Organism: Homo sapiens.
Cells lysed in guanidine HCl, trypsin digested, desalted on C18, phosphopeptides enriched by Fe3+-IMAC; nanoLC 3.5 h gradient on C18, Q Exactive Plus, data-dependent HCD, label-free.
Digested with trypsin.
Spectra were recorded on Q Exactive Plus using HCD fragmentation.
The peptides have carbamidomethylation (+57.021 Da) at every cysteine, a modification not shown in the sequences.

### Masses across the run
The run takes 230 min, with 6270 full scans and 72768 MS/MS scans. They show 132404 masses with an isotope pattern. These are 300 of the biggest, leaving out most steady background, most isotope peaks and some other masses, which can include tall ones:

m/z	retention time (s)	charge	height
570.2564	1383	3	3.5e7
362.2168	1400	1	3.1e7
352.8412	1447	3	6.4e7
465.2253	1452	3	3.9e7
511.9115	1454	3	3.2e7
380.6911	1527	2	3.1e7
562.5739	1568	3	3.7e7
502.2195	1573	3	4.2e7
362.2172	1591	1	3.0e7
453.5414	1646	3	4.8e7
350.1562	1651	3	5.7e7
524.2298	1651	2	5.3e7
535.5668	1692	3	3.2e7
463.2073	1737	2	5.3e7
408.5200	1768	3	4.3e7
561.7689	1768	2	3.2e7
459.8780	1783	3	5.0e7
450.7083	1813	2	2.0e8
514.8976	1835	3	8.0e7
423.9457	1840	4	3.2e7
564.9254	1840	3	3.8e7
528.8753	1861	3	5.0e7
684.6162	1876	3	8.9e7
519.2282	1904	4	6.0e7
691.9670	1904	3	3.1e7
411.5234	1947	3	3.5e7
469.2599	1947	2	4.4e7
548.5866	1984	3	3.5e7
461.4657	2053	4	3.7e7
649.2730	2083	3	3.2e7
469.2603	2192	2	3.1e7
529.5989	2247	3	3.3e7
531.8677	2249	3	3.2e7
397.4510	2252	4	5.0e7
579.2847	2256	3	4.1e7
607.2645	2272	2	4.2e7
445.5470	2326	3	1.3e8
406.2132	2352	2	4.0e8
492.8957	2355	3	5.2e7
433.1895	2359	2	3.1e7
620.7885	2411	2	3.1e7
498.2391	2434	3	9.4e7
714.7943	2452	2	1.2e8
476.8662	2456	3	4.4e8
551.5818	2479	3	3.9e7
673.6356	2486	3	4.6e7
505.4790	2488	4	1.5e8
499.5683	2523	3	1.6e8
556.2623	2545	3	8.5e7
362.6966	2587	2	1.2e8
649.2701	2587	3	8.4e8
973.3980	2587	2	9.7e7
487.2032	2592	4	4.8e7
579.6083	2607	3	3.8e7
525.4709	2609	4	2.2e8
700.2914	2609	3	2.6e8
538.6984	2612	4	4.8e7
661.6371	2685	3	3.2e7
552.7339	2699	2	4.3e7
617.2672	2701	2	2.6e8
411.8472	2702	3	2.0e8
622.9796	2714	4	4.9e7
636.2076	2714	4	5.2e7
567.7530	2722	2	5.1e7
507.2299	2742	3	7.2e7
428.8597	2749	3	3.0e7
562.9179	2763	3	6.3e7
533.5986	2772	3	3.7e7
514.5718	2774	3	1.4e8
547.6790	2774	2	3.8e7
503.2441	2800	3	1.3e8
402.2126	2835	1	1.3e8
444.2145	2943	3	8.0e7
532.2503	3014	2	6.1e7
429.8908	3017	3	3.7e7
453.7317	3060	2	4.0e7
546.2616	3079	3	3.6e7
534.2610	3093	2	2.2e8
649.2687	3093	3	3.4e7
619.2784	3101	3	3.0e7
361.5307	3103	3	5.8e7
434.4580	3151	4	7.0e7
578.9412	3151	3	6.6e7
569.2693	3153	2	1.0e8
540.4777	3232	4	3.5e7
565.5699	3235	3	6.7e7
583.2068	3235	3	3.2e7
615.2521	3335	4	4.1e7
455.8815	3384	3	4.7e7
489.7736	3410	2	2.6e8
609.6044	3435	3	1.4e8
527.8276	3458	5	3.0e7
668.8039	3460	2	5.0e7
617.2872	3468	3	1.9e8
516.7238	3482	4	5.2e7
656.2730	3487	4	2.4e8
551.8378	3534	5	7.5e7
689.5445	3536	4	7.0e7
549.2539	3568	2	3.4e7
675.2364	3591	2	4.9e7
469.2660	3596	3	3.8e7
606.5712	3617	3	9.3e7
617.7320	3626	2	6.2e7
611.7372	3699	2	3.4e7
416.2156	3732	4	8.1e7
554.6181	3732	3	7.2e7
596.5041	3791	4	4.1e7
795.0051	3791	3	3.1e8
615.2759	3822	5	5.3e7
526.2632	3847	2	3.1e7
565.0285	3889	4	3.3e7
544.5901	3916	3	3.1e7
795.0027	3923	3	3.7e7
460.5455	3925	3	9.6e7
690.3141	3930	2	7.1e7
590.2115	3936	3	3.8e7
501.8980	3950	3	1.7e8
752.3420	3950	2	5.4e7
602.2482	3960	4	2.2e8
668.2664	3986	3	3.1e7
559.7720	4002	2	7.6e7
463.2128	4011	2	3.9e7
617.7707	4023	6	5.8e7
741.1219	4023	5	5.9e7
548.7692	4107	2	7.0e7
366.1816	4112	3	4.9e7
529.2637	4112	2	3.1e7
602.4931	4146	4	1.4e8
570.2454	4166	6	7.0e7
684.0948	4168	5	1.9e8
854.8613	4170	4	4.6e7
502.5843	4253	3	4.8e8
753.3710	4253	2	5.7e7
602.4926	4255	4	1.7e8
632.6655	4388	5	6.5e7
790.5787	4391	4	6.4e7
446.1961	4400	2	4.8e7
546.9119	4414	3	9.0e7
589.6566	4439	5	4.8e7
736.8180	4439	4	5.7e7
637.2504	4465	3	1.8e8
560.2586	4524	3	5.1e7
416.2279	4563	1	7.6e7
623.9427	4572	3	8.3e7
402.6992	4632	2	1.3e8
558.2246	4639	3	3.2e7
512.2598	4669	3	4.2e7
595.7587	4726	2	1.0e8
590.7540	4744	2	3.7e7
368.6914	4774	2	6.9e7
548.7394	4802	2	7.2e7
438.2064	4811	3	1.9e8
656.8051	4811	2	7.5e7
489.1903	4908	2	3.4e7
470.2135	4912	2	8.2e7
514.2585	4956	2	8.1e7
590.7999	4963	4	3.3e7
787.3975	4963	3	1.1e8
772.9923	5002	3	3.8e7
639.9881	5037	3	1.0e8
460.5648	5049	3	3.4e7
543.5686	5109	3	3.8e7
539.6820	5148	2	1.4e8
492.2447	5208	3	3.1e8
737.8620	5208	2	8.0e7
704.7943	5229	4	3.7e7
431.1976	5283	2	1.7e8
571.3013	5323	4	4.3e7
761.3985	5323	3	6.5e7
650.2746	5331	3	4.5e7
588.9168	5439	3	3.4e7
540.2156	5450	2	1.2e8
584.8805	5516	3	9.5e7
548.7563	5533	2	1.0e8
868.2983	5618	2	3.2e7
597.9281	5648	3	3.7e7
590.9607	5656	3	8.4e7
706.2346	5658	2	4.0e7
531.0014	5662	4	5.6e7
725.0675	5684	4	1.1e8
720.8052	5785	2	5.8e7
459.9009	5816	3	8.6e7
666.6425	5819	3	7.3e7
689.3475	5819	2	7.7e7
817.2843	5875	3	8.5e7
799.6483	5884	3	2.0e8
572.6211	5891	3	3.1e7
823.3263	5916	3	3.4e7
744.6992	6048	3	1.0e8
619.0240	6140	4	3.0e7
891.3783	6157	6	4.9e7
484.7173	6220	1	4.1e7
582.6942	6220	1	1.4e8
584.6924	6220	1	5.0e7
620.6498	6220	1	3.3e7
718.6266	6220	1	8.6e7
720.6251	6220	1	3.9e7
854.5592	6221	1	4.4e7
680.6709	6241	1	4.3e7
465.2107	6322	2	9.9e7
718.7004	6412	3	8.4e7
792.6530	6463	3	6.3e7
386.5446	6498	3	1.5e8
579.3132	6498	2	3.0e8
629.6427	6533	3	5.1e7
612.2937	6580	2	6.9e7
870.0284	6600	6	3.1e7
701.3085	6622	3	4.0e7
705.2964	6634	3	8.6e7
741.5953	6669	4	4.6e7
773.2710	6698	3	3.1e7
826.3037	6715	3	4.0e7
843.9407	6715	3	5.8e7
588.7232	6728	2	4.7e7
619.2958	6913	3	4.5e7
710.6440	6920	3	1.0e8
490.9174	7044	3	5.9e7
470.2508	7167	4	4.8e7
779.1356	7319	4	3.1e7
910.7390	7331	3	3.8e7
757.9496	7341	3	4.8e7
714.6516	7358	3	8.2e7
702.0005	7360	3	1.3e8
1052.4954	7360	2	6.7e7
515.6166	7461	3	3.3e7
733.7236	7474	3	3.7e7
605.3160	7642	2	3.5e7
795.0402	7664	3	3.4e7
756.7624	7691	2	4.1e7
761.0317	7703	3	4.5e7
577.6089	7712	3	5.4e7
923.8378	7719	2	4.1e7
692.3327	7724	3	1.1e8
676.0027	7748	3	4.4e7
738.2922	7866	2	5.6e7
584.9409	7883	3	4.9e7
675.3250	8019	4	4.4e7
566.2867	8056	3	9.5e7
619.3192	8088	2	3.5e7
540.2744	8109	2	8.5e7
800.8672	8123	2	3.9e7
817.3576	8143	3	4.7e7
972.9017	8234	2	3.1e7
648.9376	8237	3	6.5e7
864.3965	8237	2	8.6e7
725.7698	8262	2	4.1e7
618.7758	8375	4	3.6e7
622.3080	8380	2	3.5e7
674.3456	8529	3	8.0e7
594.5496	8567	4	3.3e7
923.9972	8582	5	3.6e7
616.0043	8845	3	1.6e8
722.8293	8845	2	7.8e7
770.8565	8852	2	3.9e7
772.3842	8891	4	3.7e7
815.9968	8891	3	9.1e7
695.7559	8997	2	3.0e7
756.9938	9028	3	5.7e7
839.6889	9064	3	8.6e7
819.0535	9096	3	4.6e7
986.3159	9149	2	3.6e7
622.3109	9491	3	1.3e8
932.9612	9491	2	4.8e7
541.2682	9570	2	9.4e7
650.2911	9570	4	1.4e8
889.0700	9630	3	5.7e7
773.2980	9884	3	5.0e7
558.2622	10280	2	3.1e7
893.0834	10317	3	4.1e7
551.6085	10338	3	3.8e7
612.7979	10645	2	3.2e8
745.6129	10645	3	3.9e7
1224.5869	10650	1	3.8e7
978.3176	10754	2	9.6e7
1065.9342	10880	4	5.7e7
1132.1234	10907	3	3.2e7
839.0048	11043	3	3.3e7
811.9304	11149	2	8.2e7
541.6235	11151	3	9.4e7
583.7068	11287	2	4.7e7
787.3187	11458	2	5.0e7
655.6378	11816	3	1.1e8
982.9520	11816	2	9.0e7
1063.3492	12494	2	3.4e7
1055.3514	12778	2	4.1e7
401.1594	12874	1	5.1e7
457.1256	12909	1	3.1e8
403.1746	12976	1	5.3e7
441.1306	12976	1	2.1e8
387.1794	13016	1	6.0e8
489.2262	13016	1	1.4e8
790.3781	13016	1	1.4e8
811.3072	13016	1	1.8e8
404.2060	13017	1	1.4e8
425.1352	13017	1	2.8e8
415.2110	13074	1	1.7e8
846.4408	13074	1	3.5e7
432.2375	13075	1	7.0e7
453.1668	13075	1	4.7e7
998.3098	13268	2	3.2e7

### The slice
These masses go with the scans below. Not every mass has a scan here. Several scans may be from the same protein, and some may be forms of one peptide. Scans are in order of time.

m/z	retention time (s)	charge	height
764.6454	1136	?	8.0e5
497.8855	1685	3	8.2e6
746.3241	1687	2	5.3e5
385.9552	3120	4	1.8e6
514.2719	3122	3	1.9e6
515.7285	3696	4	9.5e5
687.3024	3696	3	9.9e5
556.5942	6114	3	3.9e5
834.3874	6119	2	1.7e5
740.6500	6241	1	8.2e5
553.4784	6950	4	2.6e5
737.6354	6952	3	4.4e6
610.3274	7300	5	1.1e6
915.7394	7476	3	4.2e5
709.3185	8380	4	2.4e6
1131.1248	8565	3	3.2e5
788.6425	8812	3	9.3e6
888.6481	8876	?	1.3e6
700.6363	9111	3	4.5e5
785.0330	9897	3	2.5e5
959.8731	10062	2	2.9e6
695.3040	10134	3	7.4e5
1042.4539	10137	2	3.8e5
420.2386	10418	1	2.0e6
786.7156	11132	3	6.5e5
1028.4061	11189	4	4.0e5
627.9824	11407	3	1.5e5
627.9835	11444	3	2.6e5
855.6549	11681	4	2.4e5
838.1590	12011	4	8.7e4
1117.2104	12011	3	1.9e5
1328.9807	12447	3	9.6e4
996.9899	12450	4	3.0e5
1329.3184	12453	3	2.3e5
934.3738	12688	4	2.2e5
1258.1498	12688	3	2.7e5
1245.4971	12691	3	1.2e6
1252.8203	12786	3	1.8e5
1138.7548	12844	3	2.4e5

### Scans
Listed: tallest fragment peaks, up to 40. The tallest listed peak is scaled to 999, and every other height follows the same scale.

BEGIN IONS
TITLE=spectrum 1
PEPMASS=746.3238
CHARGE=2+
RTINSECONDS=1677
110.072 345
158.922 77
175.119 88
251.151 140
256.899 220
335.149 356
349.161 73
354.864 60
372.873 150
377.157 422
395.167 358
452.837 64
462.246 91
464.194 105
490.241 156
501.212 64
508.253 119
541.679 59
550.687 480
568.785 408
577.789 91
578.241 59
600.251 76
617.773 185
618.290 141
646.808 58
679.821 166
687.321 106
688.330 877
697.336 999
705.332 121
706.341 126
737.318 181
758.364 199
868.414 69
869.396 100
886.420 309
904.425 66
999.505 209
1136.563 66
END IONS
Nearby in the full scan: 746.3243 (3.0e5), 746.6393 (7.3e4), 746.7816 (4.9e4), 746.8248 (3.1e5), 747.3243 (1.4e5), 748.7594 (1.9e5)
First choice: EQHLQS(+79.97)PKECR (99%)
Interpreted peaks:
- 697.336: p-H3PO4(2+)
- 377.157: b_3-H2O
- 568.785: y_9-H3PO4(2+)
- 395.167: b_3
- 335.149: y_2
- 110.072: immonium H
- 886.420: y_7-H3PO4
- 999.505: y_8-H3PO4
- 758.364: y_6-H3PO4
- 617.773: y_9(2+)
- 737.318: p-H2O(2+)
- 490.241: b_4-H2O
- 251.151: int HL
- 705.332: b_6-H3PO4
- 508.253: b_4
- 464.194: y_3
- 175.119: y_1
- 1136.563: y_9-H3PO4

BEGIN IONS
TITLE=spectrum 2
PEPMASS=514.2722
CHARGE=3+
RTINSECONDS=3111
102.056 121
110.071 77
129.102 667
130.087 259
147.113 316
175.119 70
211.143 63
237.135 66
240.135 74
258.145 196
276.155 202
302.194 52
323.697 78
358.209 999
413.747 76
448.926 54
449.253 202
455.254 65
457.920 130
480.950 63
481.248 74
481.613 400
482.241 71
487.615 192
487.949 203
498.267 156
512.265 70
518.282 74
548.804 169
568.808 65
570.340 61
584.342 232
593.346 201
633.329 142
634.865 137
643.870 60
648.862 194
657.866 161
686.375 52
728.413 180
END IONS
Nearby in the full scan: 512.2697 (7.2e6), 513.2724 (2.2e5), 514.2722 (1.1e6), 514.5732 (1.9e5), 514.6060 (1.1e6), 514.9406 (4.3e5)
First choice: VHRPRS(+79.97)PILEEK (99%)
Interpreted peaks:
- 358.209: b_6-H3PO4(2+)
- 129.102: y_1-H2O
- 481.613: p-H3PO4(3+)
- 147.113: y_1
- 130.087: y_1-NH3
- 584.342: b_10-H3PO4(2+)
- 276.155: y_2
- 258.145: y_2-H2O
- 648.862: b_11-H3PO4(2+)
- 728.413: y_6
- 633.329: b_10(2+)
- 102.056: immonium E
- 323.697: b_5(2+)
- 110.071: immonium H
- 481.248: y_11(3+)
- 518.282: y_4
- 512.265: b_8(2+)
- 237.135: b_2
- 568.808: b_9(2+)
- 211.143: int PI

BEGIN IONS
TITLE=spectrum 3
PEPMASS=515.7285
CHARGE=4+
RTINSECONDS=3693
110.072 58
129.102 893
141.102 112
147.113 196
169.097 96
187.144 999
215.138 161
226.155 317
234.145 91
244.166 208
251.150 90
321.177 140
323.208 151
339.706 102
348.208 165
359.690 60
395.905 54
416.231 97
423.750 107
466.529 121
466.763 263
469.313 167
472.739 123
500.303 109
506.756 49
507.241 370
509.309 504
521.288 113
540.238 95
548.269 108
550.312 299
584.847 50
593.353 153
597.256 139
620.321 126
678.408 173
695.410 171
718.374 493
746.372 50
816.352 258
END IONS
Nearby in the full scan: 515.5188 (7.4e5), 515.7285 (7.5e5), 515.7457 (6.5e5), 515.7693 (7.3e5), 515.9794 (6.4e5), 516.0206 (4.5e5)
First choice: LHKRDS(+79.97)FDNCSLGESSK (99%)
Interpreted peaks:
- 129.102: y_1-H2O
- 507.241: y_5
- 147.113: y_1
- 321.177: y_3
- 597.256: b_9(2+)
- 620.321: y_6
- 548.269: b_9-H3PO4(2+)
- 540.238: b_8(2+)
- 234.145: y_2
- 251.150: b_2
- 110.072: immonium H

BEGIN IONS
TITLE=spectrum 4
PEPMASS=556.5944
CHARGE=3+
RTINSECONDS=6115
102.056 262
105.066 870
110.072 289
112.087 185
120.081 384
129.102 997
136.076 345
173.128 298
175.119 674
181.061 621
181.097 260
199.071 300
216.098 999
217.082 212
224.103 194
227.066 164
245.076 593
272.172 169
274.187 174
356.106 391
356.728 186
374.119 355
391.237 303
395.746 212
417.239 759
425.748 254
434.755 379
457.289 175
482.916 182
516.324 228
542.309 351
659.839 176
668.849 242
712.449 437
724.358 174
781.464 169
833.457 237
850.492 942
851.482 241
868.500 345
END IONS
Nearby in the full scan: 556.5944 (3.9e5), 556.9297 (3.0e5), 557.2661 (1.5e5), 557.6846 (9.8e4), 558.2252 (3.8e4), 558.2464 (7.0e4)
First choice: SQEDEISS(+79.97)PVNKVR (98%)
Interpreted peaks:
- 216.098: b_2
- 175.119: y_1
- 712.449: y_6
- 356.106: int EDE-H2O
- 434.755: y_8-H3PO4(2+)
- 374.119: int EDE
- 868.500: y_8-H3PO4
- 391.237: y_7-H3PO4(2+)
- 199.071: b_2-NH3
- 102.056: immonium E
- 516.324: y_4
- 356.728: y_6(2+)
- 112.087: immonium R-NH3
- 274.187: y_2
- 781.464: y_7-H3PO4

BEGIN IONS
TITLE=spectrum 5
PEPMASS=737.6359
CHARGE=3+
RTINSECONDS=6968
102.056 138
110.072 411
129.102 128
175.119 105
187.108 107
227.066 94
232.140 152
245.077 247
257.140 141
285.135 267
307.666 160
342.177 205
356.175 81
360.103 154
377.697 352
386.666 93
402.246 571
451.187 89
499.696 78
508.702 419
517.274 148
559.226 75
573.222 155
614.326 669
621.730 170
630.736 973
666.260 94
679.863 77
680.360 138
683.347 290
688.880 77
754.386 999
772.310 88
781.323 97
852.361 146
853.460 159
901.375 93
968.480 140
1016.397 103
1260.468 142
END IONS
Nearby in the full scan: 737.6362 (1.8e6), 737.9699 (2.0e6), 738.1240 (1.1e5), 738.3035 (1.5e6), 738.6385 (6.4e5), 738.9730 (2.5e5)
First choice: HFKDEDEDEDVAS(+79.97)PDGLGR (99%)
Interpreted peaks:
- 754.386: y_8-H3PO4
- 630.736: b_10(2+)
- 614.326: y_6
- 402.246: y_4
- 508.702: b_8(2+)
- 110.072: immonium H
- 377.697: y_8-H3PO4(2+)
- 683.347: y_7-H3PO4
- 285.135: b_2
- 245.077: int DE
- 342.177: y_7-H3PO4(2+)
- 621.730: b_10-H2O(2+)
- 307.666: y_6(2+)
- 853.460: y_9-H3PO4
- 573.222: b_9(2+)
- 360.103: int DED
- 232.140: y_2
- 517.274: y_5
- 852.361: y_8
- 1260.468: b_10
- 257.140: a_2
- 968.480: y_10-H3PO4
- 102.056: immonium E
- 175.119: y_1
- 1016.397: b_8
- 781.323: y_7
- 227.066: int DE-H2O
- 386.666: b_6(2+)
- 901.375: b_7
- 451.187: b_7(2+)
- 499.696: b_8-H2O(2+)

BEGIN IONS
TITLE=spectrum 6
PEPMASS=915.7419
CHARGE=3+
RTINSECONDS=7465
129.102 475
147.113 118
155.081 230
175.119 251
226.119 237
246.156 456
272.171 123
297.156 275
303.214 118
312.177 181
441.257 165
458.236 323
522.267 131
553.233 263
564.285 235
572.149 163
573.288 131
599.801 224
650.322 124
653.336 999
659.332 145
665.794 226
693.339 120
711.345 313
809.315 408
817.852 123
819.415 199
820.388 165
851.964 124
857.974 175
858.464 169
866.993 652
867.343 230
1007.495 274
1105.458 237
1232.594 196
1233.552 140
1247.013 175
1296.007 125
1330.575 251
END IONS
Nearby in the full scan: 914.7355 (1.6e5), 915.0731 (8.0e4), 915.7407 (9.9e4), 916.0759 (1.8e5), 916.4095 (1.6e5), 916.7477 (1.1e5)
First choice: VRGGAPDPS(+79.97)PGATATPGAPAQPSS(+79.97)PDAR (65%); or VRGGAPDPS(+79.97)PGATATPGAPAQPS(+79.97)SPDAR (10%); or VRGGAPDPSPGAT(+79.97)ATPGAPAQPSS(+79.97)PDAR (10%); or other (15%)
Interpreted peaks, assuming the first:
- 653.336: b_7
- 246.156: y_2
- 809.315: y_7
- 458.236: y_4
- 711.345: y_7-H3PO4
- 297.156: int PAQ
- 1007.495: y_10-H3PO4
- 553.233: y_10(2+)
- 175.119: y_1
- 1330.575: y_13
- 226.119: int QP
- 1105.458: y_10
- 155.081: int PG
- 665.794: y_13(2+)
- 819.415: b_9-H3PO4
- 1232.594: y_13-H3PO4
- 441.257: b_5
- 659.332: b_15-H3PO4(2+)
- 573.288: b_13-H3PO4(2+)
- 522.267: int PGAPAQ

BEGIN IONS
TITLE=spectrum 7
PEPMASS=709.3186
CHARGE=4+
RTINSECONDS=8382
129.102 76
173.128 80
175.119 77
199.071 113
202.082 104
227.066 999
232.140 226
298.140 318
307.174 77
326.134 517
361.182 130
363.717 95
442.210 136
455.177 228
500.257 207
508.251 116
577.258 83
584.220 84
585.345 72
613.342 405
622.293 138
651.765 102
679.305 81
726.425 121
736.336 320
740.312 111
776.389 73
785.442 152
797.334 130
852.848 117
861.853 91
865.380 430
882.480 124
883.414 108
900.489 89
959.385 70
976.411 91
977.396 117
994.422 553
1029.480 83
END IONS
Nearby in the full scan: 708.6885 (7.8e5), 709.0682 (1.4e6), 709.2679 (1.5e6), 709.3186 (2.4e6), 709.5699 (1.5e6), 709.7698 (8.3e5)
First choice: RASQGLLSSIENS(+79.97)ESDSSEAKEEGSR picked at isotope +1 (30%); or RASQGLLSSIENSES(+79.97)DSSEAKEEGSR picked at isotope +1 (25%); or RASQGLLSSIENSESDS(+79.97)SEAKEEGSR picked at isotope +1 (20%); or RASQGLLSSIENSESDSS(+79.97)EAKEEGSR picked at isotope +1 (15%)
Interpreted peaks, assuming the first:
- 613.342: b_6
- 500.257: b_5
- 797.334: y_15-H3PO4(2+)
- 882.480: b_9-H2O
- 726.425: b_7
- 740.312: y_14-H3PO4(2+)
- 363.717: b_7(2+)
- 861.853: y_16-H3PO4(2+)
- 900.489: b_9
- 577.258: y_5
- 307.174: b_6(2+)
- 175.119: y_1
- 776.389: y_7
- 585.345: a_6

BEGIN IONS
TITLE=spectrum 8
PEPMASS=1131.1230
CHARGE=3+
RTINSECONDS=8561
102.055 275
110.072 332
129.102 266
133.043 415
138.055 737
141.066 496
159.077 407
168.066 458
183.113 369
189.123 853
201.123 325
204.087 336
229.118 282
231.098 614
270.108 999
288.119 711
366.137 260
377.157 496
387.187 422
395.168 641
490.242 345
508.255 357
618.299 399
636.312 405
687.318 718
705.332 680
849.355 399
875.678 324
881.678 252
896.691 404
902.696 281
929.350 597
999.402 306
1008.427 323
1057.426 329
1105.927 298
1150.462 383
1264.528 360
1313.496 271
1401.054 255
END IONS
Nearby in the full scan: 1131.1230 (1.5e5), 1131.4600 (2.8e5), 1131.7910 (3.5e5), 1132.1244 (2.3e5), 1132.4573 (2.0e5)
First choice: EQHLQS(+79.97)PKECRTSAS(+79.97)DVDADNNCLGTEVA (35%); or EQHLQS(+79.97)PKECRTS(+79.97)ASDVDADNNCLGTEVA (35%); or EQHLQS(+79.97)PKECRT(+79.97)SASDVDADNNCLGTEVA (15%); or other (15%)
Interpreted peaks, assuming the first:
- 270.108: int GTE-H2O
- 189.123: y_2
- 288.119: int GTE
- 705.332: b_6-H3PO4
- 395.168: b_3
- 377.157: b_3-H2O
- 387.187: int GTEV
- 133.043: immonium C(cam)
- 636.312: b_5
- 618.299: b_5-H2O
- 1150.462: b_19(2+)
- 508.255: b_4
- 490.242: b_4-H2O
- 110.072: immonium H
- 1057.426: b_17(2+)
- 1008.427: b_17-H3PO4(2+)
- 1105.927: b_18-H2O(2+)
- 102.055: a_1
- 1313.496: b_22-NH3(2+)

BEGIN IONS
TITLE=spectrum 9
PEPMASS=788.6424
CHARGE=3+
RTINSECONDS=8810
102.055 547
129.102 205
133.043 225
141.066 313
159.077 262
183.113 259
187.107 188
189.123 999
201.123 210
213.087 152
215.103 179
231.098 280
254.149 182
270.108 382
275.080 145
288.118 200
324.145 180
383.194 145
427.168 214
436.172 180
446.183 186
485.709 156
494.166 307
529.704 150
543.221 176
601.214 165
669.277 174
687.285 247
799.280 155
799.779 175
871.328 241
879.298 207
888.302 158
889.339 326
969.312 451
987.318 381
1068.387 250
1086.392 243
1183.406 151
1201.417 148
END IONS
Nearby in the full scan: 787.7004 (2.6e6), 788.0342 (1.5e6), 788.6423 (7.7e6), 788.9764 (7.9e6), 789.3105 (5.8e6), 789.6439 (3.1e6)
First choice: ECRTS(+79.97)ASDVDADNNCLGTEVA (50%); or ECRT(+79.97)SASDVDADNNCLGTEVA (25%); or ECRTSAS(+79.97)DVDADNNCLGTEVA (10%)
Interpreted peaks, assuming the first:
- 189.123: y_2
- 102.055: a_1
- 969.312: b_8-H2O
- 270.108: int GTE-H2O
- 987.318: b_8
- 889.339: b_8-H3PO4
- 141.066: int AS-H2O
- 494.166: b_8(2+)
- 231.098: int TE
- 159.077: int AS
- 1068.387: b_9-H2O
- 687.285: b_6-H3PO4
- 1086.392: b_9
- 133.043: immonium C(cam)
- 879.298: b_15-H2O(2+)
- 288.118: int GTE
- 187.107: int DV-CO
- 446.183: b_3
- 215.103: int DV
- 799.779: b_14-NH3(2+)
- 601.214: b_10(2+)
- 888.302: b_15(2+)
- 799.280: b_14-H2O(2+)
- 213.087: int TE-H2O
- 1183.406: b_10-H2O
- 1201.417: b_10
- 275.080: int NC

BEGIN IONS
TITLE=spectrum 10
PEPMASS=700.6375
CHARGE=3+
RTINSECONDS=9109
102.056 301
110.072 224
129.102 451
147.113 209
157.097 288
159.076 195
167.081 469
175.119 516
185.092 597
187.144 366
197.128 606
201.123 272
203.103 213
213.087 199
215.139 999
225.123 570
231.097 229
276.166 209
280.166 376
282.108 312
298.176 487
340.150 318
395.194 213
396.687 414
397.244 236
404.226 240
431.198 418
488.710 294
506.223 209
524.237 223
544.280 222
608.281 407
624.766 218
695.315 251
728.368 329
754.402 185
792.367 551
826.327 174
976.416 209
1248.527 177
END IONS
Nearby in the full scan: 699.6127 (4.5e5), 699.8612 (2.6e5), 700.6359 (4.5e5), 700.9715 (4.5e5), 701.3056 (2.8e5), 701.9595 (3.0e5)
First choice: ELDPSLVSANDS(+79.97)PSGM(+15.99)QTR (99%)
Interpreted peaks:
- 215.139: a_2
- 185.092: int PS
- 225.123: b_2-H2O
- 792.367: y_7
- 175.119: y_1
- 298.176: int PSL
- 167.081: int PS-H2O
- 431.198: y_8-H3PO4(2+)
- 396.687: y_7(2+)
- 608.281: y_5
- 280.166: int PSL-H2O
- 728.368: y_7-CH4SO
- 340.150: b_3-H2O
- 102.056: a_1
- 488.710: y_9-H3PO4(2+)
- 157.097: int PS-CO
- 201.123: int SL
- 695.315: y_6
- 404.226: y_3
- 397.244: int PSLV
- 524.237: b_5-H2O
- 544.280: y_5-CH4SO
- 624.766: y_12-H3PO4(2+)
- 976.416: y_9-H3PO4
- 276.166: y_2
- 213.087: int DP
- 159.076: int SA
- 754.402: b_7
- 1248.527: y_12-H3PO4

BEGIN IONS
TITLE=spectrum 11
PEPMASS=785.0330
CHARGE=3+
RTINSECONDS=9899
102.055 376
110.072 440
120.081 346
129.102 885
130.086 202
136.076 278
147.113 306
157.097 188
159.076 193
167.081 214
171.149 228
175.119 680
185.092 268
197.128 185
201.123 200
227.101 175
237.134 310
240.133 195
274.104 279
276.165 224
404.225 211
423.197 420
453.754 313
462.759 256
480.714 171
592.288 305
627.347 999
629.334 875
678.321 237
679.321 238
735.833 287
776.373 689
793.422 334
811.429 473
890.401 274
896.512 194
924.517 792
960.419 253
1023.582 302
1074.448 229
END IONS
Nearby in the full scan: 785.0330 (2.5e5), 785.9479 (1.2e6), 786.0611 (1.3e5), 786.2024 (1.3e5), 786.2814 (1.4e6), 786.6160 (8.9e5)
Compared with scan 10, the neutral mass is about 253.19 Da heavier. Recurring here: that scan's y_1, y_2 and y_3.
First choice: LRELDPSLVSANDS(+79.97)PSGMQTR (98%)
Interpreted peaks:
- 627.347: b_5
- 924.517: b_8
- 776.373: y_7
- 175.119: y_1
- 811.429: b_7
- 423.197: y_8-H3PO4(2+)
- 102.055: immonium E
- 793.422: b_7-H2O
- 453.754: b_8-H2O(2+)
- 592.288: y_5
- 1023.582: b_9
- 185.092: int PS
- 462.759: b_8(2+)
- 960.419: y_9-H3PO4
- 679.321: y_6
- 276.165: y_2
- 167.081: int PS-H2O
- 404.225: y_3
- 201.123: int SL
- 159.076: int SA
- 157.097: int PS-CO
- 480.714: y_9-H3PO4(2+)

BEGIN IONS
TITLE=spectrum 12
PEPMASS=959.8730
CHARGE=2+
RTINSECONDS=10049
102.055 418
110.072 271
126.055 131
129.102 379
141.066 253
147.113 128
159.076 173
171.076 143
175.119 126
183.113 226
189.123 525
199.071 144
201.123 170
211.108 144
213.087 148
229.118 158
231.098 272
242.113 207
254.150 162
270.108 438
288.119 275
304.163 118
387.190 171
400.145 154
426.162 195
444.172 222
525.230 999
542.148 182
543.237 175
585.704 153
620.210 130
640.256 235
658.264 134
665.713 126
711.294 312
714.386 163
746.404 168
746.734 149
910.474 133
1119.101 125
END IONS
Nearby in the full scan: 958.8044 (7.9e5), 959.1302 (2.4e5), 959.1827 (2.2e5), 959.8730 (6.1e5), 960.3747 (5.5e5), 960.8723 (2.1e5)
First choice: TS(+79.97)ASDVDADNNCLGTEVA (60%); or T(+79.97)SASDVDADNNCLGTEVA (15%); or TSAS(+79.97)DVDADNNCLGTEVA (10%)
Interpreted peaks, assuming the first:
- 189.123: y_2
- 102.055: immonium E
- 444.172: b_5-H3PO4
- 242.113: b_3-H3PO4
- 542.148: b_5
- 543.237: b_6-H3PO4
- 171.076: b_2-H3PO4
- 658.264: b_7-H3PO4

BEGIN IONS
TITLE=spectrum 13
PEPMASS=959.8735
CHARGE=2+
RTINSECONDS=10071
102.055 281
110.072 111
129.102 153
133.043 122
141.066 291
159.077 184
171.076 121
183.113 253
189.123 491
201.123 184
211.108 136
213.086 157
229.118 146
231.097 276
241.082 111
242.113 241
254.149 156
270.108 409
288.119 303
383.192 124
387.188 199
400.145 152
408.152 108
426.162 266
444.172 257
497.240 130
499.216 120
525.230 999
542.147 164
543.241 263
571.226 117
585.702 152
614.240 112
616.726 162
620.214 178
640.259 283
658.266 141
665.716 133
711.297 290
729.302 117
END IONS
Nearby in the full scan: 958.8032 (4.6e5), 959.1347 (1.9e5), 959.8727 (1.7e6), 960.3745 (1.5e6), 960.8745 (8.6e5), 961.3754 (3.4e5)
First choice: TS(+79.97)ASDVDADNNCLGTEVA (55%); or T(+79.97)SASDVDADNNCLGTEVA (25%); or TSAS(+79.97)DVDADNNCLGTEVA (10%)
Interpreted peaks, assuming the first:
- 189.123: y_2
- 270.108: int GTE-H2O
- 288.119: int GTE
- 102.055: immonium E
- 543.241: b_6-H3PO4
- 444.172: b_5-H3PO4
- 242.113: b_3-H3PO4
- 387.188: int GTEV
- 542.147: b_5
- 658.266: b_7-H3PO4
- 133.043: immonium C(cam)
- 171.076: b_2-H3PO4
- 729.302: b_8-H3PO4

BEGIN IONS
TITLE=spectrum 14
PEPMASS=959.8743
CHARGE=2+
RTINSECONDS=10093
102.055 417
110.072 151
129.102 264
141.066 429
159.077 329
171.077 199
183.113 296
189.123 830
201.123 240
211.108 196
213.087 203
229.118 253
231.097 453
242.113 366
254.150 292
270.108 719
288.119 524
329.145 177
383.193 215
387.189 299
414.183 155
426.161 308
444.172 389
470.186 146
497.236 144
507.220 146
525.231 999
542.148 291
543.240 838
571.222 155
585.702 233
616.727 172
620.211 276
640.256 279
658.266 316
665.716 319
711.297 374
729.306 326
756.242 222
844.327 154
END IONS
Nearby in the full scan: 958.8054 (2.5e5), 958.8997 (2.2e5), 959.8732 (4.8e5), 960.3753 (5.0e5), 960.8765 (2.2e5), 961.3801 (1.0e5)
First choice: TS(+79.97)ASDVDADNNCLGTEVA (65%); or T(+79.97)SASDVDADNNCLGTEVA (20%); or TSAS(+79.97)DVDADNNCLGTEVA (10%)
Interpreted peaks, assuming the first:
- 543.240: b_6-H3PO4
- 189.123: y_2
- 270.108: int GTE-H2O
- 288.119: int GTE
- 102.055: immonium E
- 444.172: b_5-H3PO4
- 242.113: b_3-H3PO4
- 729.306: b_8-H3PO4
- 658.266: b_7-H3PO4
- 387.189: int GTEV
- 542.148: b_5
- 756.242: b_7
- 171.077: b_2-H3PO4
- 329.145: b_4-H3PO4
- 844.327: b_9-H3PO4

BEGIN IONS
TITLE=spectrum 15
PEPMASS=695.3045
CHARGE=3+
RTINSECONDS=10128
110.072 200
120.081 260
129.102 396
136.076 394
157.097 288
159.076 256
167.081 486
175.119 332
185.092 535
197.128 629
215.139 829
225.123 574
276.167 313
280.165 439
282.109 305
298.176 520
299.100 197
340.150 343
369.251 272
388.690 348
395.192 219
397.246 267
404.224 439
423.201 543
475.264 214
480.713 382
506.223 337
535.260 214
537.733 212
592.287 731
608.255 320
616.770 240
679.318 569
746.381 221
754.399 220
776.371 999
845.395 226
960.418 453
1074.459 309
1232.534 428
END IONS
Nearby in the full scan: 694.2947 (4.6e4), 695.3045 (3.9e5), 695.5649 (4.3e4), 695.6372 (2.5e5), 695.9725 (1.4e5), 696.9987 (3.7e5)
Relative to scan 10, this peptide measures about 16.00 Da lighter. The peaks in common include scan 10's b_7, y_1, y_2 and y_3. Shifted by that mass, divided by the ion's charge: scan 10's y_5 to 592.287, y_6 to 679.318, y_7 to 776.371, y_7(2+) to 388.690.
First choice: ELDPSLVSANDS(+79.97)PSGMQTR (99%)
Interpreted peaks:
- 776.371: y_7
- 215.139: a_2
- 592.287: y_5
- 225.123: b_2-H2O
- 679.318: y_6
- 423.201: y_8-H3PO4(2+)
- 185.092: int PS
- 298.176: int PSL
- 167.081: int PS-H2O
- 960.418: y_9-H3PO4
- 280.165: int PSL-H2O
- 404.224: y_3
- 1232.534: y_12-H3PO4
- 480.713: y_9-H3PO4(2+)
- 388.690: y_7(2+)
- 340.150: b_3-H2O
- 175.119: y_1
- 276.167: y_2
- 1074.459: y_10-H3PO4
- 157.097: int PS-CO
- 397.246: int PSLV
- 159.076: int SA
- 616.770: y_12-H3PO4(2+)
- 845.395: y_8-H3PO4
- 754.399: b_7
- 535.260: y_4
- 537.733: y_10-H3PO4(2+)

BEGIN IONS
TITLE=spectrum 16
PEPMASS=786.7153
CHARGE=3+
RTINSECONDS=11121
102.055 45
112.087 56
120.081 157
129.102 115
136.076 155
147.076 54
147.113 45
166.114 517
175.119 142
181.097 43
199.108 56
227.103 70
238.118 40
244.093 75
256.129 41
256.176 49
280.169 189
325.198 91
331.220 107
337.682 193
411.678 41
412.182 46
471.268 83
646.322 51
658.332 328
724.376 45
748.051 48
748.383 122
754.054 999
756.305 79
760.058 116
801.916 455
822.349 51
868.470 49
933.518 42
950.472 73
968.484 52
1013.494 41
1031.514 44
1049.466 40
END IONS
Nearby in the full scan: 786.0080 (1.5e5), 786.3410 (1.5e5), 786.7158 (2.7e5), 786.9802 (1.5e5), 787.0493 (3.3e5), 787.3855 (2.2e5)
First choice: RVS(+79.97)FADPIYQAGLADDIDRR (90%)
Interpreted peaks:
- 754.054: p-H3PO4(3+)
- 166.114: y_2(2+)
- 801.916: y_14(2+)
- 658.332: b_6-H3PO4
- 337.682: y_5(2+)
- 280.169: y_4(2+)
- 120.081: b_2-NH3(2+)
- 136.076: immonium Y
- 175.119: y_1
- 331.220: y_2
- 325.198: b_3-H3PO4
- 756.305: b_6
- 112.087: immonium R-NH3
- 968.484: y_17(2+)
- 868.470: b_8-H3PO4
- 256.176: b_2
- 1013.494: y_9-NH3

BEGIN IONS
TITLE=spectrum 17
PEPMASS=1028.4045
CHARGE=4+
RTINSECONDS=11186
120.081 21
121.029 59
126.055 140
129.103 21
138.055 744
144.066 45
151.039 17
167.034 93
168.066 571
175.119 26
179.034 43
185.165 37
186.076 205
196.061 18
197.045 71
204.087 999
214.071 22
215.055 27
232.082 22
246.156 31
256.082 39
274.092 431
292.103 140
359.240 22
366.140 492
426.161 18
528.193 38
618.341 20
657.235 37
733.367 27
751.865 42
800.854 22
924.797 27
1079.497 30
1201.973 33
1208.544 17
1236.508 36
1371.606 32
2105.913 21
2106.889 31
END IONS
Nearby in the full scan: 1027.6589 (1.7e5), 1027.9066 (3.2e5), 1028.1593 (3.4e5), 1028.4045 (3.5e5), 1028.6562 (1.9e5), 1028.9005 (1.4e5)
First choice: no reliable match

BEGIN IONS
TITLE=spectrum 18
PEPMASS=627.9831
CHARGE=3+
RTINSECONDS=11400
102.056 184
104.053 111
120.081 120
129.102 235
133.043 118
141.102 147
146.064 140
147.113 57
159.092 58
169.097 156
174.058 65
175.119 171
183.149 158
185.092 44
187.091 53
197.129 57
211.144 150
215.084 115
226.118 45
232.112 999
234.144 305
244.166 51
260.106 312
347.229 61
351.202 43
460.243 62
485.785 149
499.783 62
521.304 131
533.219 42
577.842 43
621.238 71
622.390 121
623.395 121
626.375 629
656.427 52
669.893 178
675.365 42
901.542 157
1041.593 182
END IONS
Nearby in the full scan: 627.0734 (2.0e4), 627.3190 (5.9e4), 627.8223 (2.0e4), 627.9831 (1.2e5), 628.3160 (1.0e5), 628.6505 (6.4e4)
First choice: CVWSPLAS(+79.97)PSTSILKR (98%)
Interpreted peaks:
- 232.112: a_2
- 626.375: y_12-H3PO4(2+)
- 260.106: b_2
- 1041.593: y_10-H3PO4
- 669.893: y_13-H3PO4(2+)
- 175.119: y_1
- 183.149: int PL-CO
- 901.542: y_8
- 211.144: int PL
- 485.785: y_9-H3PO4(2+)
- 521.304: y_10-H3PO4(2+)
- 133.043: a_1
- 159.092: immonium W
- 185.092: int SP
- 577.842: y_11-H3PO4(2+)
- 533.219: b_4
- 675.365: y_12(2+)

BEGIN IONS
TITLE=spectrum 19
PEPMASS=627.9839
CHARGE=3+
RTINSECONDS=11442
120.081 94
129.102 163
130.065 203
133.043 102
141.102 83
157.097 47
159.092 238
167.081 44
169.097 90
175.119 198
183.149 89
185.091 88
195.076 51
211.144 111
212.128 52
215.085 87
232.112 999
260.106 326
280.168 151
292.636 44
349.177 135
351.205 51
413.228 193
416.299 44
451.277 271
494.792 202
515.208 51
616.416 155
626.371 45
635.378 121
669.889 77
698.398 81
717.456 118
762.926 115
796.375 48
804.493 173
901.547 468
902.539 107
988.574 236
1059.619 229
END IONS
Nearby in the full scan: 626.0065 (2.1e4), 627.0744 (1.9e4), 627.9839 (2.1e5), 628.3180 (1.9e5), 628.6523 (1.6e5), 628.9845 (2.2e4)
The same precursor as scan 18. A modification may sit on another residue here, which would move the fragments between the two sites. The peaks in common include that scan's b_2, y_1 and y_8.
First choice: CVWS(+79.97)PLASPSTSILKR (99%)
Interpreted peaks:
- 232.112: a_2
- 901.547: y_8
- 260.106: b_2
- 451.277: y_8(2+)
- 159.092: immonium W
- 988.574: y_9
- 1059.619: y_10
- 494.792: y_9(2+)
- 175.119: y_1
- 804.493: y_7
- 616.416: y_5
- 635.378: y_12(2+)
- 717.456: y_6
- 762.926: y_14-H3PO4(2+)
- 211.144: int PL
- 133.043: a_1
- 183.149: int PL-CO
- 185.091: int SP
- 669.889: y_13-H3PO4(2+)
- 515.208: b_4-H3PO4
- 796.375: b_7-H3PO4
- 157.097: int SP-CO
- 626.371: y_12-H2O(2+)
- 167.081: int SP-H2O
- 416.299: y_3

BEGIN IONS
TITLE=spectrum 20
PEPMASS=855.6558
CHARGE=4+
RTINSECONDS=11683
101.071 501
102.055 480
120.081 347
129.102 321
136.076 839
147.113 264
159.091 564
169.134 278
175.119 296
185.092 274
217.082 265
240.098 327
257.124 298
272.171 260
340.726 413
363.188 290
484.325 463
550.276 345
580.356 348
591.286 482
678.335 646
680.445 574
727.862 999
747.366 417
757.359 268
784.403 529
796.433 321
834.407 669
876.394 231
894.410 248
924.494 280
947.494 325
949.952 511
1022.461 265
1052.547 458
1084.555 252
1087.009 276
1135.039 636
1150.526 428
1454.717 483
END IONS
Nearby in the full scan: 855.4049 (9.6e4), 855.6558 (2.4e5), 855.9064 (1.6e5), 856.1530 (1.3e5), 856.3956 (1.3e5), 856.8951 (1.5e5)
First choice: RS(+79.97)LLQSEQQPSWTDDLPLCHLSGVGSASNR picked at isotope +1 (90%)
Interpreted peaks:
- 727.862: y_14(2+)
- 834.407: y_9
- 678.335: b_5
- 1135.039: y_21(2+)
- 159.091: immonium W
- 784.403: y_15(2+)
- 949.952: y_18(2+)
- 101.071: immonium Q
- 1454.717: y_14
- 591.286: y_6
- 102.055: immonium E
- 1052.547: b_9-H3PO4
- 1150.526: b_9
- 747.366: y_8
- 580.356: b_5-H3PO4
- 550.276: b_4
- 947.494: y_10
- 796.433: b_7-H3PO4
- 257.124: int QQ
- 175.119: y_1
- 924.494: b_8-H3PO4
- 185.092: int PS
- 1022.461: b_8
- 217.082: int SE
- 1084.555: y_11
- 894.410: b_7
- 876.394: b_7-H2O

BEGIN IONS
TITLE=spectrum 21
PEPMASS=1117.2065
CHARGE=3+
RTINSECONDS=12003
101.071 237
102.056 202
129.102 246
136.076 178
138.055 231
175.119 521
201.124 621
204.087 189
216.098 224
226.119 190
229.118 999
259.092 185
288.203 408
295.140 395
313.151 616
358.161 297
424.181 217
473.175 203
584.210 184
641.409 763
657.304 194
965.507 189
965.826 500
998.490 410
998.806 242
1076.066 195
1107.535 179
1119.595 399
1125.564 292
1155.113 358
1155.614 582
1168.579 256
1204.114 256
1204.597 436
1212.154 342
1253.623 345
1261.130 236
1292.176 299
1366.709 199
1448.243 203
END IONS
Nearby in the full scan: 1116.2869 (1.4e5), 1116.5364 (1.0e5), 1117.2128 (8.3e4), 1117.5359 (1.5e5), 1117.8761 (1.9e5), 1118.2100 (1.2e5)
First choice: VEEPSQCLASGTAISELIIEDNNAS(+79.97)PQKLR (90%)
Interpreted peaks:
- 229.118: b_2
- 641.409: y_5
- 201.124: a_2
- 313.151: int PSQ
- 1155.614: y_22-H3PO4(2+) M+1
- 175.119: y_1
- 288.203: y_2
- 1119.595: y_21-H3PO4(2+)
- 295.140: int PSQ-H2O
- 1155.113: y_22-H3PO4(2+)
- 1253.623: y_11-H3PO4
- 358.161: b_3
- 1168.579: y_21(2+)
- 101.071: immonium Q
- 216.098: int SQ
- 102.056: immonium E
- 1366.709: y_12-H3PO4
- 1076.066: y_20-H3PO4(2+)
- 657.304: int PSQCLA
- 226.119: int PQ
- 259.092: int EE
- 1107.535: y_9

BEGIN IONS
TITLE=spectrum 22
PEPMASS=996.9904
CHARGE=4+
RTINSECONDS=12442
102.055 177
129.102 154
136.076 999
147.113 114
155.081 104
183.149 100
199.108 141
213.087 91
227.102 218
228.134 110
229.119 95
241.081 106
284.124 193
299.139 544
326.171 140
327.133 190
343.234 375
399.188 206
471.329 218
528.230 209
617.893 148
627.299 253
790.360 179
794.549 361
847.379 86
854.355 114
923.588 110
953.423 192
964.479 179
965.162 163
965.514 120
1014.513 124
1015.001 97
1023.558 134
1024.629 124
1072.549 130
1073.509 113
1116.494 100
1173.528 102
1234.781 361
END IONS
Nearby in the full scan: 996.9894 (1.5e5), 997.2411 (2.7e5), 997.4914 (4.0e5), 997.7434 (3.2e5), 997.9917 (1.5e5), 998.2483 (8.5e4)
First choice: YYPTAEEVYGPEVETIVQEEDT(+79.97)QPLTEPIIKPVK (90%)
Interpreted peaks:
- 136.076: immonium Y
- 299.139: a_2
- 343.234: y_3
- 1234.781: y_11
- 794.549: y_7
- 627.299: int PTAEEV
- 471.329: y_4
- 227.102: int PE
- 528.230: int PTAEE
- 399.188: int PTAE
- 284.124: int GPE
- 953.423: b_8
- 327.133: b_2
- 102.055: immonium E
- 129.102: y_1-H2O
- 617.893: y_11(2+)
- 199.108: int PT
- 326.171: int PEV
- 1023.558: y_18-H3PO4(2+)
- 1072.549: y_18(2+)
- 1014.513: y_17-NH3(2+)
- 1024.629: y_9
- 854.355: b_7
- 147.113: y_1
- 923.588: y_8
- 228.134: int VQ
- 155.081: int GP
- 1116.494: b_9
- 229.119: int EV

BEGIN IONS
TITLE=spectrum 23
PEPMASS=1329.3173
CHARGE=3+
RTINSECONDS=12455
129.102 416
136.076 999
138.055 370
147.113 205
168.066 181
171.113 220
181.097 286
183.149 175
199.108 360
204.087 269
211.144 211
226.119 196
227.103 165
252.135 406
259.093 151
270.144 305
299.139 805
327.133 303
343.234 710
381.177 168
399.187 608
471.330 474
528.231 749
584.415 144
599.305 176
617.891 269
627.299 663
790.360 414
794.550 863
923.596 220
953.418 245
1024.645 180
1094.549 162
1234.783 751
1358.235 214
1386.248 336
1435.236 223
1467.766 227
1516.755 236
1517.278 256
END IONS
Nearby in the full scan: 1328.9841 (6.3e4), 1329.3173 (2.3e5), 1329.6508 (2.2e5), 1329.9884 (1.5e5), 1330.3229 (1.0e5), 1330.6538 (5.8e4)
First choice: YYPTAEEVYGPEVETIVQEEDT(+79.97)QPLTEPIIKPVK picked at isotope +1 (45%); or YYPTAEEVYGPEVET(+79.97)IVQEEDTQPLTEPIIKPVK picked at isotope +1 (45%)
Interpreted peaks, assuming the first:
- 136.076: immonium Y
- 794.550: y_7
- 299.139: a_2
- 1234.783: y_11
- 528.231: int PTAEE
- 343.234: y_3
- 627.299: int PTAEEV
- 399.187: int PTAE
- 471.330: y_4
- 129.102: y_1-H2O
- 252.135: int PTA-H2O
- 199.108: int PT
- 1386.248: y_25-H3PO4(2+)
- 270.144: int PTA
- 327.133: b_2
- 181.097: int PT-H2O
- 617.891: y_11(2+)
- 953.418: b_8
- 1516.755: y_26(2+)
- 1467.766: y_26-H3PO4(2+)
- 1435.236: y_25(2+)
- 171.113: int PT-CO
- 923.596: y_8
- 211.144: int PL
- 147.113: y_1
- 226.119: int QP
- 1024.645: y_9
- 183.149: int PL-CO
- 227.103: int PE
- 259.093: int EE
- 584.415: y_5

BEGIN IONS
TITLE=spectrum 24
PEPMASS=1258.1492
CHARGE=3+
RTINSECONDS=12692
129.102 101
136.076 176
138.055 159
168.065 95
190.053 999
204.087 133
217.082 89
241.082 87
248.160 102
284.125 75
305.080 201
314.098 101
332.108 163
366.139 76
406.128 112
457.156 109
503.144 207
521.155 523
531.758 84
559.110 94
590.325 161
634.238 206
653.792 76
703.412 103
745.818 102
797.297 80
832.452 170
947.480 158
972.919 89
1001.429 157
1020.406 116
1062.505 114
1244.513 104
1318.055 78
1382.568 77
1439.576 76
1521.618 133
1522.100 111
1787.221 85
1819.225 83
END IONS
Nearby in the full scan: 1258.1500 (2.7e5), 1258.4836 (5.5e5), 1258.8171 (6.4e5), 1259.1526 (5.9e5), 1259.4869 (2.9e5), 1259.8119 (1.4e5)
First choice: M(+15.99)DT(+79.97)DLYDEFGNYIGPELDS(+79.97)DEDDDELGRETK (85%); or other (15%)
Interpreted peaks:
- 136.076: immonium Y
- 832.452: y_7
- 590.325: y_5
- 947.480: y_8
- 1001.429: y_18-H3PO4(2+)
- 1062.505: y_9
- 703.412: y_6
- 745.818: y_13-H3PO4(2+)
- 248.160: y_2
- 129.102: y_1-H2O
- 559.110: b_4
- 972.919: y_17-H3PO4(2+)
- 531.758: y_9(2+)
- 653.792: y_11(2+)
- 284.125: int GPE

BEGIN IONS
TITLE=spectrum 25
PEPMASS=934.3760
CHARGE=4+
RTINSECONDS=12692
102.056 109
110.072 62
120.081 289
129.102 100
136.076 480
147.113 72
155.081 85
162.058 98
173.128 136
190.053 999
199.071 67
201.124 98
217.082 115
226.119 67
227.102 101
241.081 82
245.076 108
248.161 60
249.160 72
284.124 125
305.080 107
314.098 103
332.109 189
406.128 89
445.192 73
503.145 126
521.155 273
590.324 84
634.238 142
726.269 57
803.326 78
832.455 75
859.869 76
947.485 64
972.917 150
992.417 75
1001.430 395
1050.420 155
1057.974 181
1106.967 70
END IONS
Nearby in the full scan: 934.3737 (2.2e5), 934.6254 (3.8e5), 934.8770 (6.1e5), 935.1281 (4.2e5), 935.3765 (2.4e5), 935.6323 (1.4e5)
Relative to scan 24, this peptide measures about 37.95 Da lighter. The peaks in common include scan 24's y_2, y_5, y_7 and y_8. Shifted by that mass: that scan's b_4 to 521.155.
First choice: (+42.01)-M(+15.99)DTDLYDEFGNYIGPELDS(+79.97)DEDDDELGRETK (99%)
Interpreted peaks:
- 190.053: b_1
- 136.076: immonium Y
- 1001.430: y_18-H3PO4(2+)
- 120.081: immonium F
- 521.155: b_4
- 332.109: int DTD
- 1057.974: y_19-H3PO4(2+)
- 1050.420: y_18(2+)
- 972.917: y_17-H3PO4(2+)
- 634.238: b_5
- 503.145: b_4-H2O
- 284.124: int GPE
- 217.082: int DT
- 102.056: immonium E
- 245.076: int DE
- 305.080: b_2
- 314.098: int DTD-H2O
- 227.102: int PE
- 129.102: y_1-H2O
- 162.058: a_1
- 406.128: b_3
- 155.081: int GP
- 590.324: y_5
- 241.081: b_2-CH4SO
- 803.326: y_14-H3PO4(2+)
- 859.869: y_15-H3PO4(2+)
- 832.455: y_7
- 445.192: int DTDL
- 147.113: y_1
- 1106.967: y_19(2+)
- 199.071: int DT-H2O
- 947.485: y_8
- 248.161: y_2

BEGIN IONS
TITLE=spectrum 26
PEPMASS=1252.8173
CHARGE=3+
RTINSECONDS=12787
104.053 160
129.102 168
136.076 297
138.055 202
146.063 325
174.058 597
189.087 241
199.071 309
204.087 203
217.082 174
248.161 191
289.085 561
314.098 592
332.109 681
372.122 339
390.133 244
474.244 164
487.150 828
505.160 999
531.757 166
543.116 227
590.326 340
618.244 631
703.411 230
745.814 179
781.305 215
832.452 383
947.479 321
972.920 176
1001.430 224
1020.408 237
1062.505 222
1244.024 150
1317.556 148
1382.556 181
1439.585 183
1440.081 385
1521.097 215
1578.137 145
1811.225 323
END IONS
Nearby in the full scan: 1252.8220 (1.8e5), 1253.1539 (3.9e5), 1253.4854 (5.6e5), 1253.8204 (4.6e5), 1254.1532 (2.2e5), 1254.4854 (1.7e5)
Against scan 24, the neutral mass is about 16.00 Da lighter. Shared peaks include scan 24's y_2, y_5, y_6, y_7, y_8, y_9 and y_9(2+). Moved by the same mass: scan 24's b_4 to 543.116.
First choice: MDT(+79.97)DLYDEFGNYIGPELDS(+79.97)DEDDDELGRETK (75%); or MDTDLY(+79.97)DEFGNYIGPELDS(+79.97)DEDDDELGRETK (5%); or MDTDLYDEFGNY(+79.97)IGPELDS(+79.97)DEDDDELGRETK (5%)
Interpreted peaks, assuming the first:
- 832.452: y_7
- 590.326: y_5
- 947.479: y_8
- 136.076: immonium Y
- 703.411: y_6
- 543.116: b_4
- 1001.430: y_18-H3PO4(2+)
- 1062.505: y_9
- 248.161: y_2
- 745.814: y_13-H3PO4(2+)
- 972.920: y_17-H3PO4(2+)
- 129.102: y_1-H2O
- 531.757: y_9(2+)
- 474.244: y_8(2+)
- 104.053: immonium M

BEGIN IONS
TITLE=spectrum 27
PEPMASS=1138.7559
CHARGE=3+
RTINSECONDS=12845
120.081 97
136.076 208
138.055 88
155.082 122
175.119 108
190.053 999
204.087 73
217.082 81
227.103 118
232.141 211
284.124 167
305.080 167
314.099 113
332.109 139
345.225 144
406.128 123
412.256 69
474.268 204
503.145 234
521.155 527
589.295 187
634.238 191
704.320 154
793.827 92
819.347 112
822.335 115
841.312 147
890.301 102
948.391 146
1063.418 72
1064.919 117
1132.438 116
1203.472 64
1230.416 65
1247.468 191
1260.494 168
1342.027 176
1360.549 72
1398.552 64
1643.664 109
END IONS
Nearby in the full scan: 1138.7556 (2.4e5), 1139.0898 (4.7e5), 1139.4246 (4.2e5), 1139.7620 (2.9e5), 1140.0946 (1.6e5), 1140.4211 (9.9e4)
Against scan 24, the neutral mass is about 358.18 Da lighter. Moved by the same mass: scan 24's y_5 to 232.141 (y_2 here), y_6 to 345.225 (y_3 here), y_7 to 474.268 (y_4 here), y_8 to 589.295 (y_5 here), y_9 to 704.320 (y_6 here).
First choice: M(+15.99)DT(+79.97)DLYDEFGNYIGPELDS(+79.97)DEDDDELGR (65%); or M(+15.99)DTDLY(+79.97)DEFGNYIGPELDS(+79.97)DEDDDELGR (20%); or M(+15.99)DTDLYDEFGNY(+79.97)IGPELDS(+79.97)DEDDDELGR (10%)
Interpreted peaks, assuming the first:
- 232.141: y_2
- 136.076: immonium Y
- 474.268: y_4
- 1247.468: y_11-H3PO4
- 589.295: y_5
- 284.124: int GPE
- 704.320: y_6
- 948.391: y_8
- 345.225: y_3
- 1132.438: y_10-H3PO4
- 822.335: y_15-H3PO4(2+)
- 819.347: y_7
- 1643.664: y_15-H3PO4
- 175.119: y_1
- 120.081: immonium F
- 793.827: y_14-H3PO4(2+)
- 1360.549: y_12-H3PO4
- 1063.418: y_9
- 1230.416: y_10

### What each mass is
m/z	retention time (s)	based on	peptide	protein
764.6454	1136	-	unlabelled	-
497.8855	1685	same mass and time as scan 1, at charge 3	EQHLQS(+79.97)PKECR	SEMA4A
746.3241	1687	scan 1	EQHLQS(+79.97)PKECR	SEMA4A
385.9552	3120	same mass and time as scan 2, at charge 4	VHRPRS(+79.97)PILEEK	BPTF
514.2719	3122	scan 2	VHRPRS(+79.97)PILEEK	BPTF
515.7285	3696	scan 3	LHKRDS(+79.97)FDNCSLGESSK	RIF1
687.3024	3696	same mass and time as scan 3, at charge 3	LHKRDS(+79.97)FDNCSLGESSK	RIF1
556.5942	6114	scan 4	SQEDEISS(+79.97)PVNKVR	RIF1
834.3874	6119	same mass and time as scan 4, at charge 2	SQEDEISS(+79.97)PVNKVR	RIF1
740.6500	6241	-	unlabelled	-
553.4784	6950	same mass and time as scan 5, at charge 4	HFKDEDEDEDVAS(+79.97)PDGLGR	ZBTB7A
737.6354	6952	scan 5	HFKDEDEDEDVAS(+79.97)PDGLGR	ZBTB7A
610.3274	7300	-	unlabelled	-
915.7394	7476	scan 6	VRGGAPDPS(+79.97)PGATATPGAPAQPSS(+79.97)PDAR (site uncertain)	ZBTB7A
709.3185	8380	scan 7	RASQGLLSSIENS(+79.97)ESDSSEAKEEGSR picked at isotope +1 (site uncertain)	RIF1
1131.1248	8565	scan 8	EQHLQS(+79.97)PKECRTSAS(+79.97)DVDADNNCLGTEVA (only a guess)	SEMA4A, if the peptide is right
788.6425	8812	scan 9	ECRTS(+79.97)ASDVDADNNCLGTEVA (site uncertain)	SEMA4A
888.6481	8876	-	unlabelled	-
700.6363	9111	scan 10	ELDPSLVSANDS(+79.97)PSGM(+15.99)QTR	RIF1
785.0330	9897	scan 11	LRELDPSLVSANDS(+79.97)PSGMQTR	RIF1
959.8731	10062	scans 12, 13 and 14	TS(+79.97)ASDVDADNNCLGTEVA (site uncertain)	SEMA4A
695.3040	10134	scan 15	ELDPSLVSANDS(+79.97)PSGMQTR	RIF1
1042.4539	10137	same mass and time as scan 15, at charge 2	ELDPSLVSANDS(+79.97)PSGMQTR	RIF1
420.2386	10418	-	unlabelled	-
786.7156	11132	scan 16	RVS(+79.97)FADPIYQAGLADDIDRR	RIF1
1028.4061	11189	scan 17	unlabelled	-
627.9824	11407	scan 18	CVWSPLAS(+79.97)PSTSILKR	RIF1
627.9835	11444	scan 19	CVWS(+79.97)PLASPSTSILKR	RIF1
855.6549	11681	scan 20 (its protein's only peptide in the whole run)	RS(+79.97)LLQSEQQPSWTDDLPLCHLSGVGSASNR picked at isotope +1	TAB1 (rests on one peptide)
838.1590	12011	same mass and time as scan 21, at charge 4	VEEPSQCLASGTAISELIIEDNNAS(+79.97)PQKLR	RIF1
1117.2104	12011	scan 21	VEEPSQCLASGTAISELIIEDNNAS(+79.97)PQKLR	RIF1
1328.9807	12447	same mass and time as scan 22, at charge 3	YYPTAEEVYGPEVETIVQEEDT(+79.97)QPLTEPIIKPVK	EFTUD2
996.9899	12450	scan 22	YYPTAEEVYGPEVETIVQEEDT(+79.97)QPLTEPIIKPVK	EFTUD2
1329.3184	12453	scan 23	YYPTAEEVYGPEVETIVQEEDT(+79.97)QPLTEPIIKPVK picked at isotope +1 (site uncertain)	EFTUD2
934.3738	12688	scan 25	(+42.01)-M(+15.99)DTDLYDEFGNYIGPELDS(+79.97)DEDDDELGRETK	EFTUD2
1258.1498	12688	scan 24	M(+15.99)DT(+79.97)DLYDEFGNYIGPELDS(+79.97)DEDDDELGRETK	EFTUD2
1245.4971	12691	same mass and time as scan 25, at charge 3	(+42.01)-M(+15.99)DTDLYDEFGNYIGPELDS(+79.97)DEDDDELGRETK	EFTUD2
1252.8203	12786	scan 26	MDT(+79.97)DLYDEFGNYIGPELDS(+79.97)DEDDDELGRETK (site uncertain)	EFTUD2
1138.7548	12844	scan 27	M(+15.99)DT(+79.97)DLYDEFGNYIGPELDS(+79.97)DEDDDELGR (site uncertain)	EFTUD2

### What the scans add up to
- Scans 1, 9, 12, 13 and 14: 3 peptides of Semaphorin-4A (SEMA4A, Q9H3S1). These scans cover residues 733-761 of its 761 residues. Scan 8 may belong here too.
- Scans 3, 4, 7, 10, 11, 15, 16, 18, 19 and 21: 8 peptides of Telomere-associated protein RIF1 (RIF1, Q5UIP0). These scans cover residues 1540-1565, 1683-1699, 2120-2184 and 2189-2222 of its 2472 residues.
- Scans 5 and 6: 2 peptides of Zinc finger and BTB domain-containing protein 7A (ZBTB7A, O95365). These scans cover residues 503-530 and 537-555 of its 584 residues.
- Scans 22, 23, 24, 25, 26 and 27: 3 peptides of 116 kDa U5 small nuclear ribonucleoprotein component (EFTUD2, Q15029). These scans cover residues 1-31 and 65-98 of its 972 residues.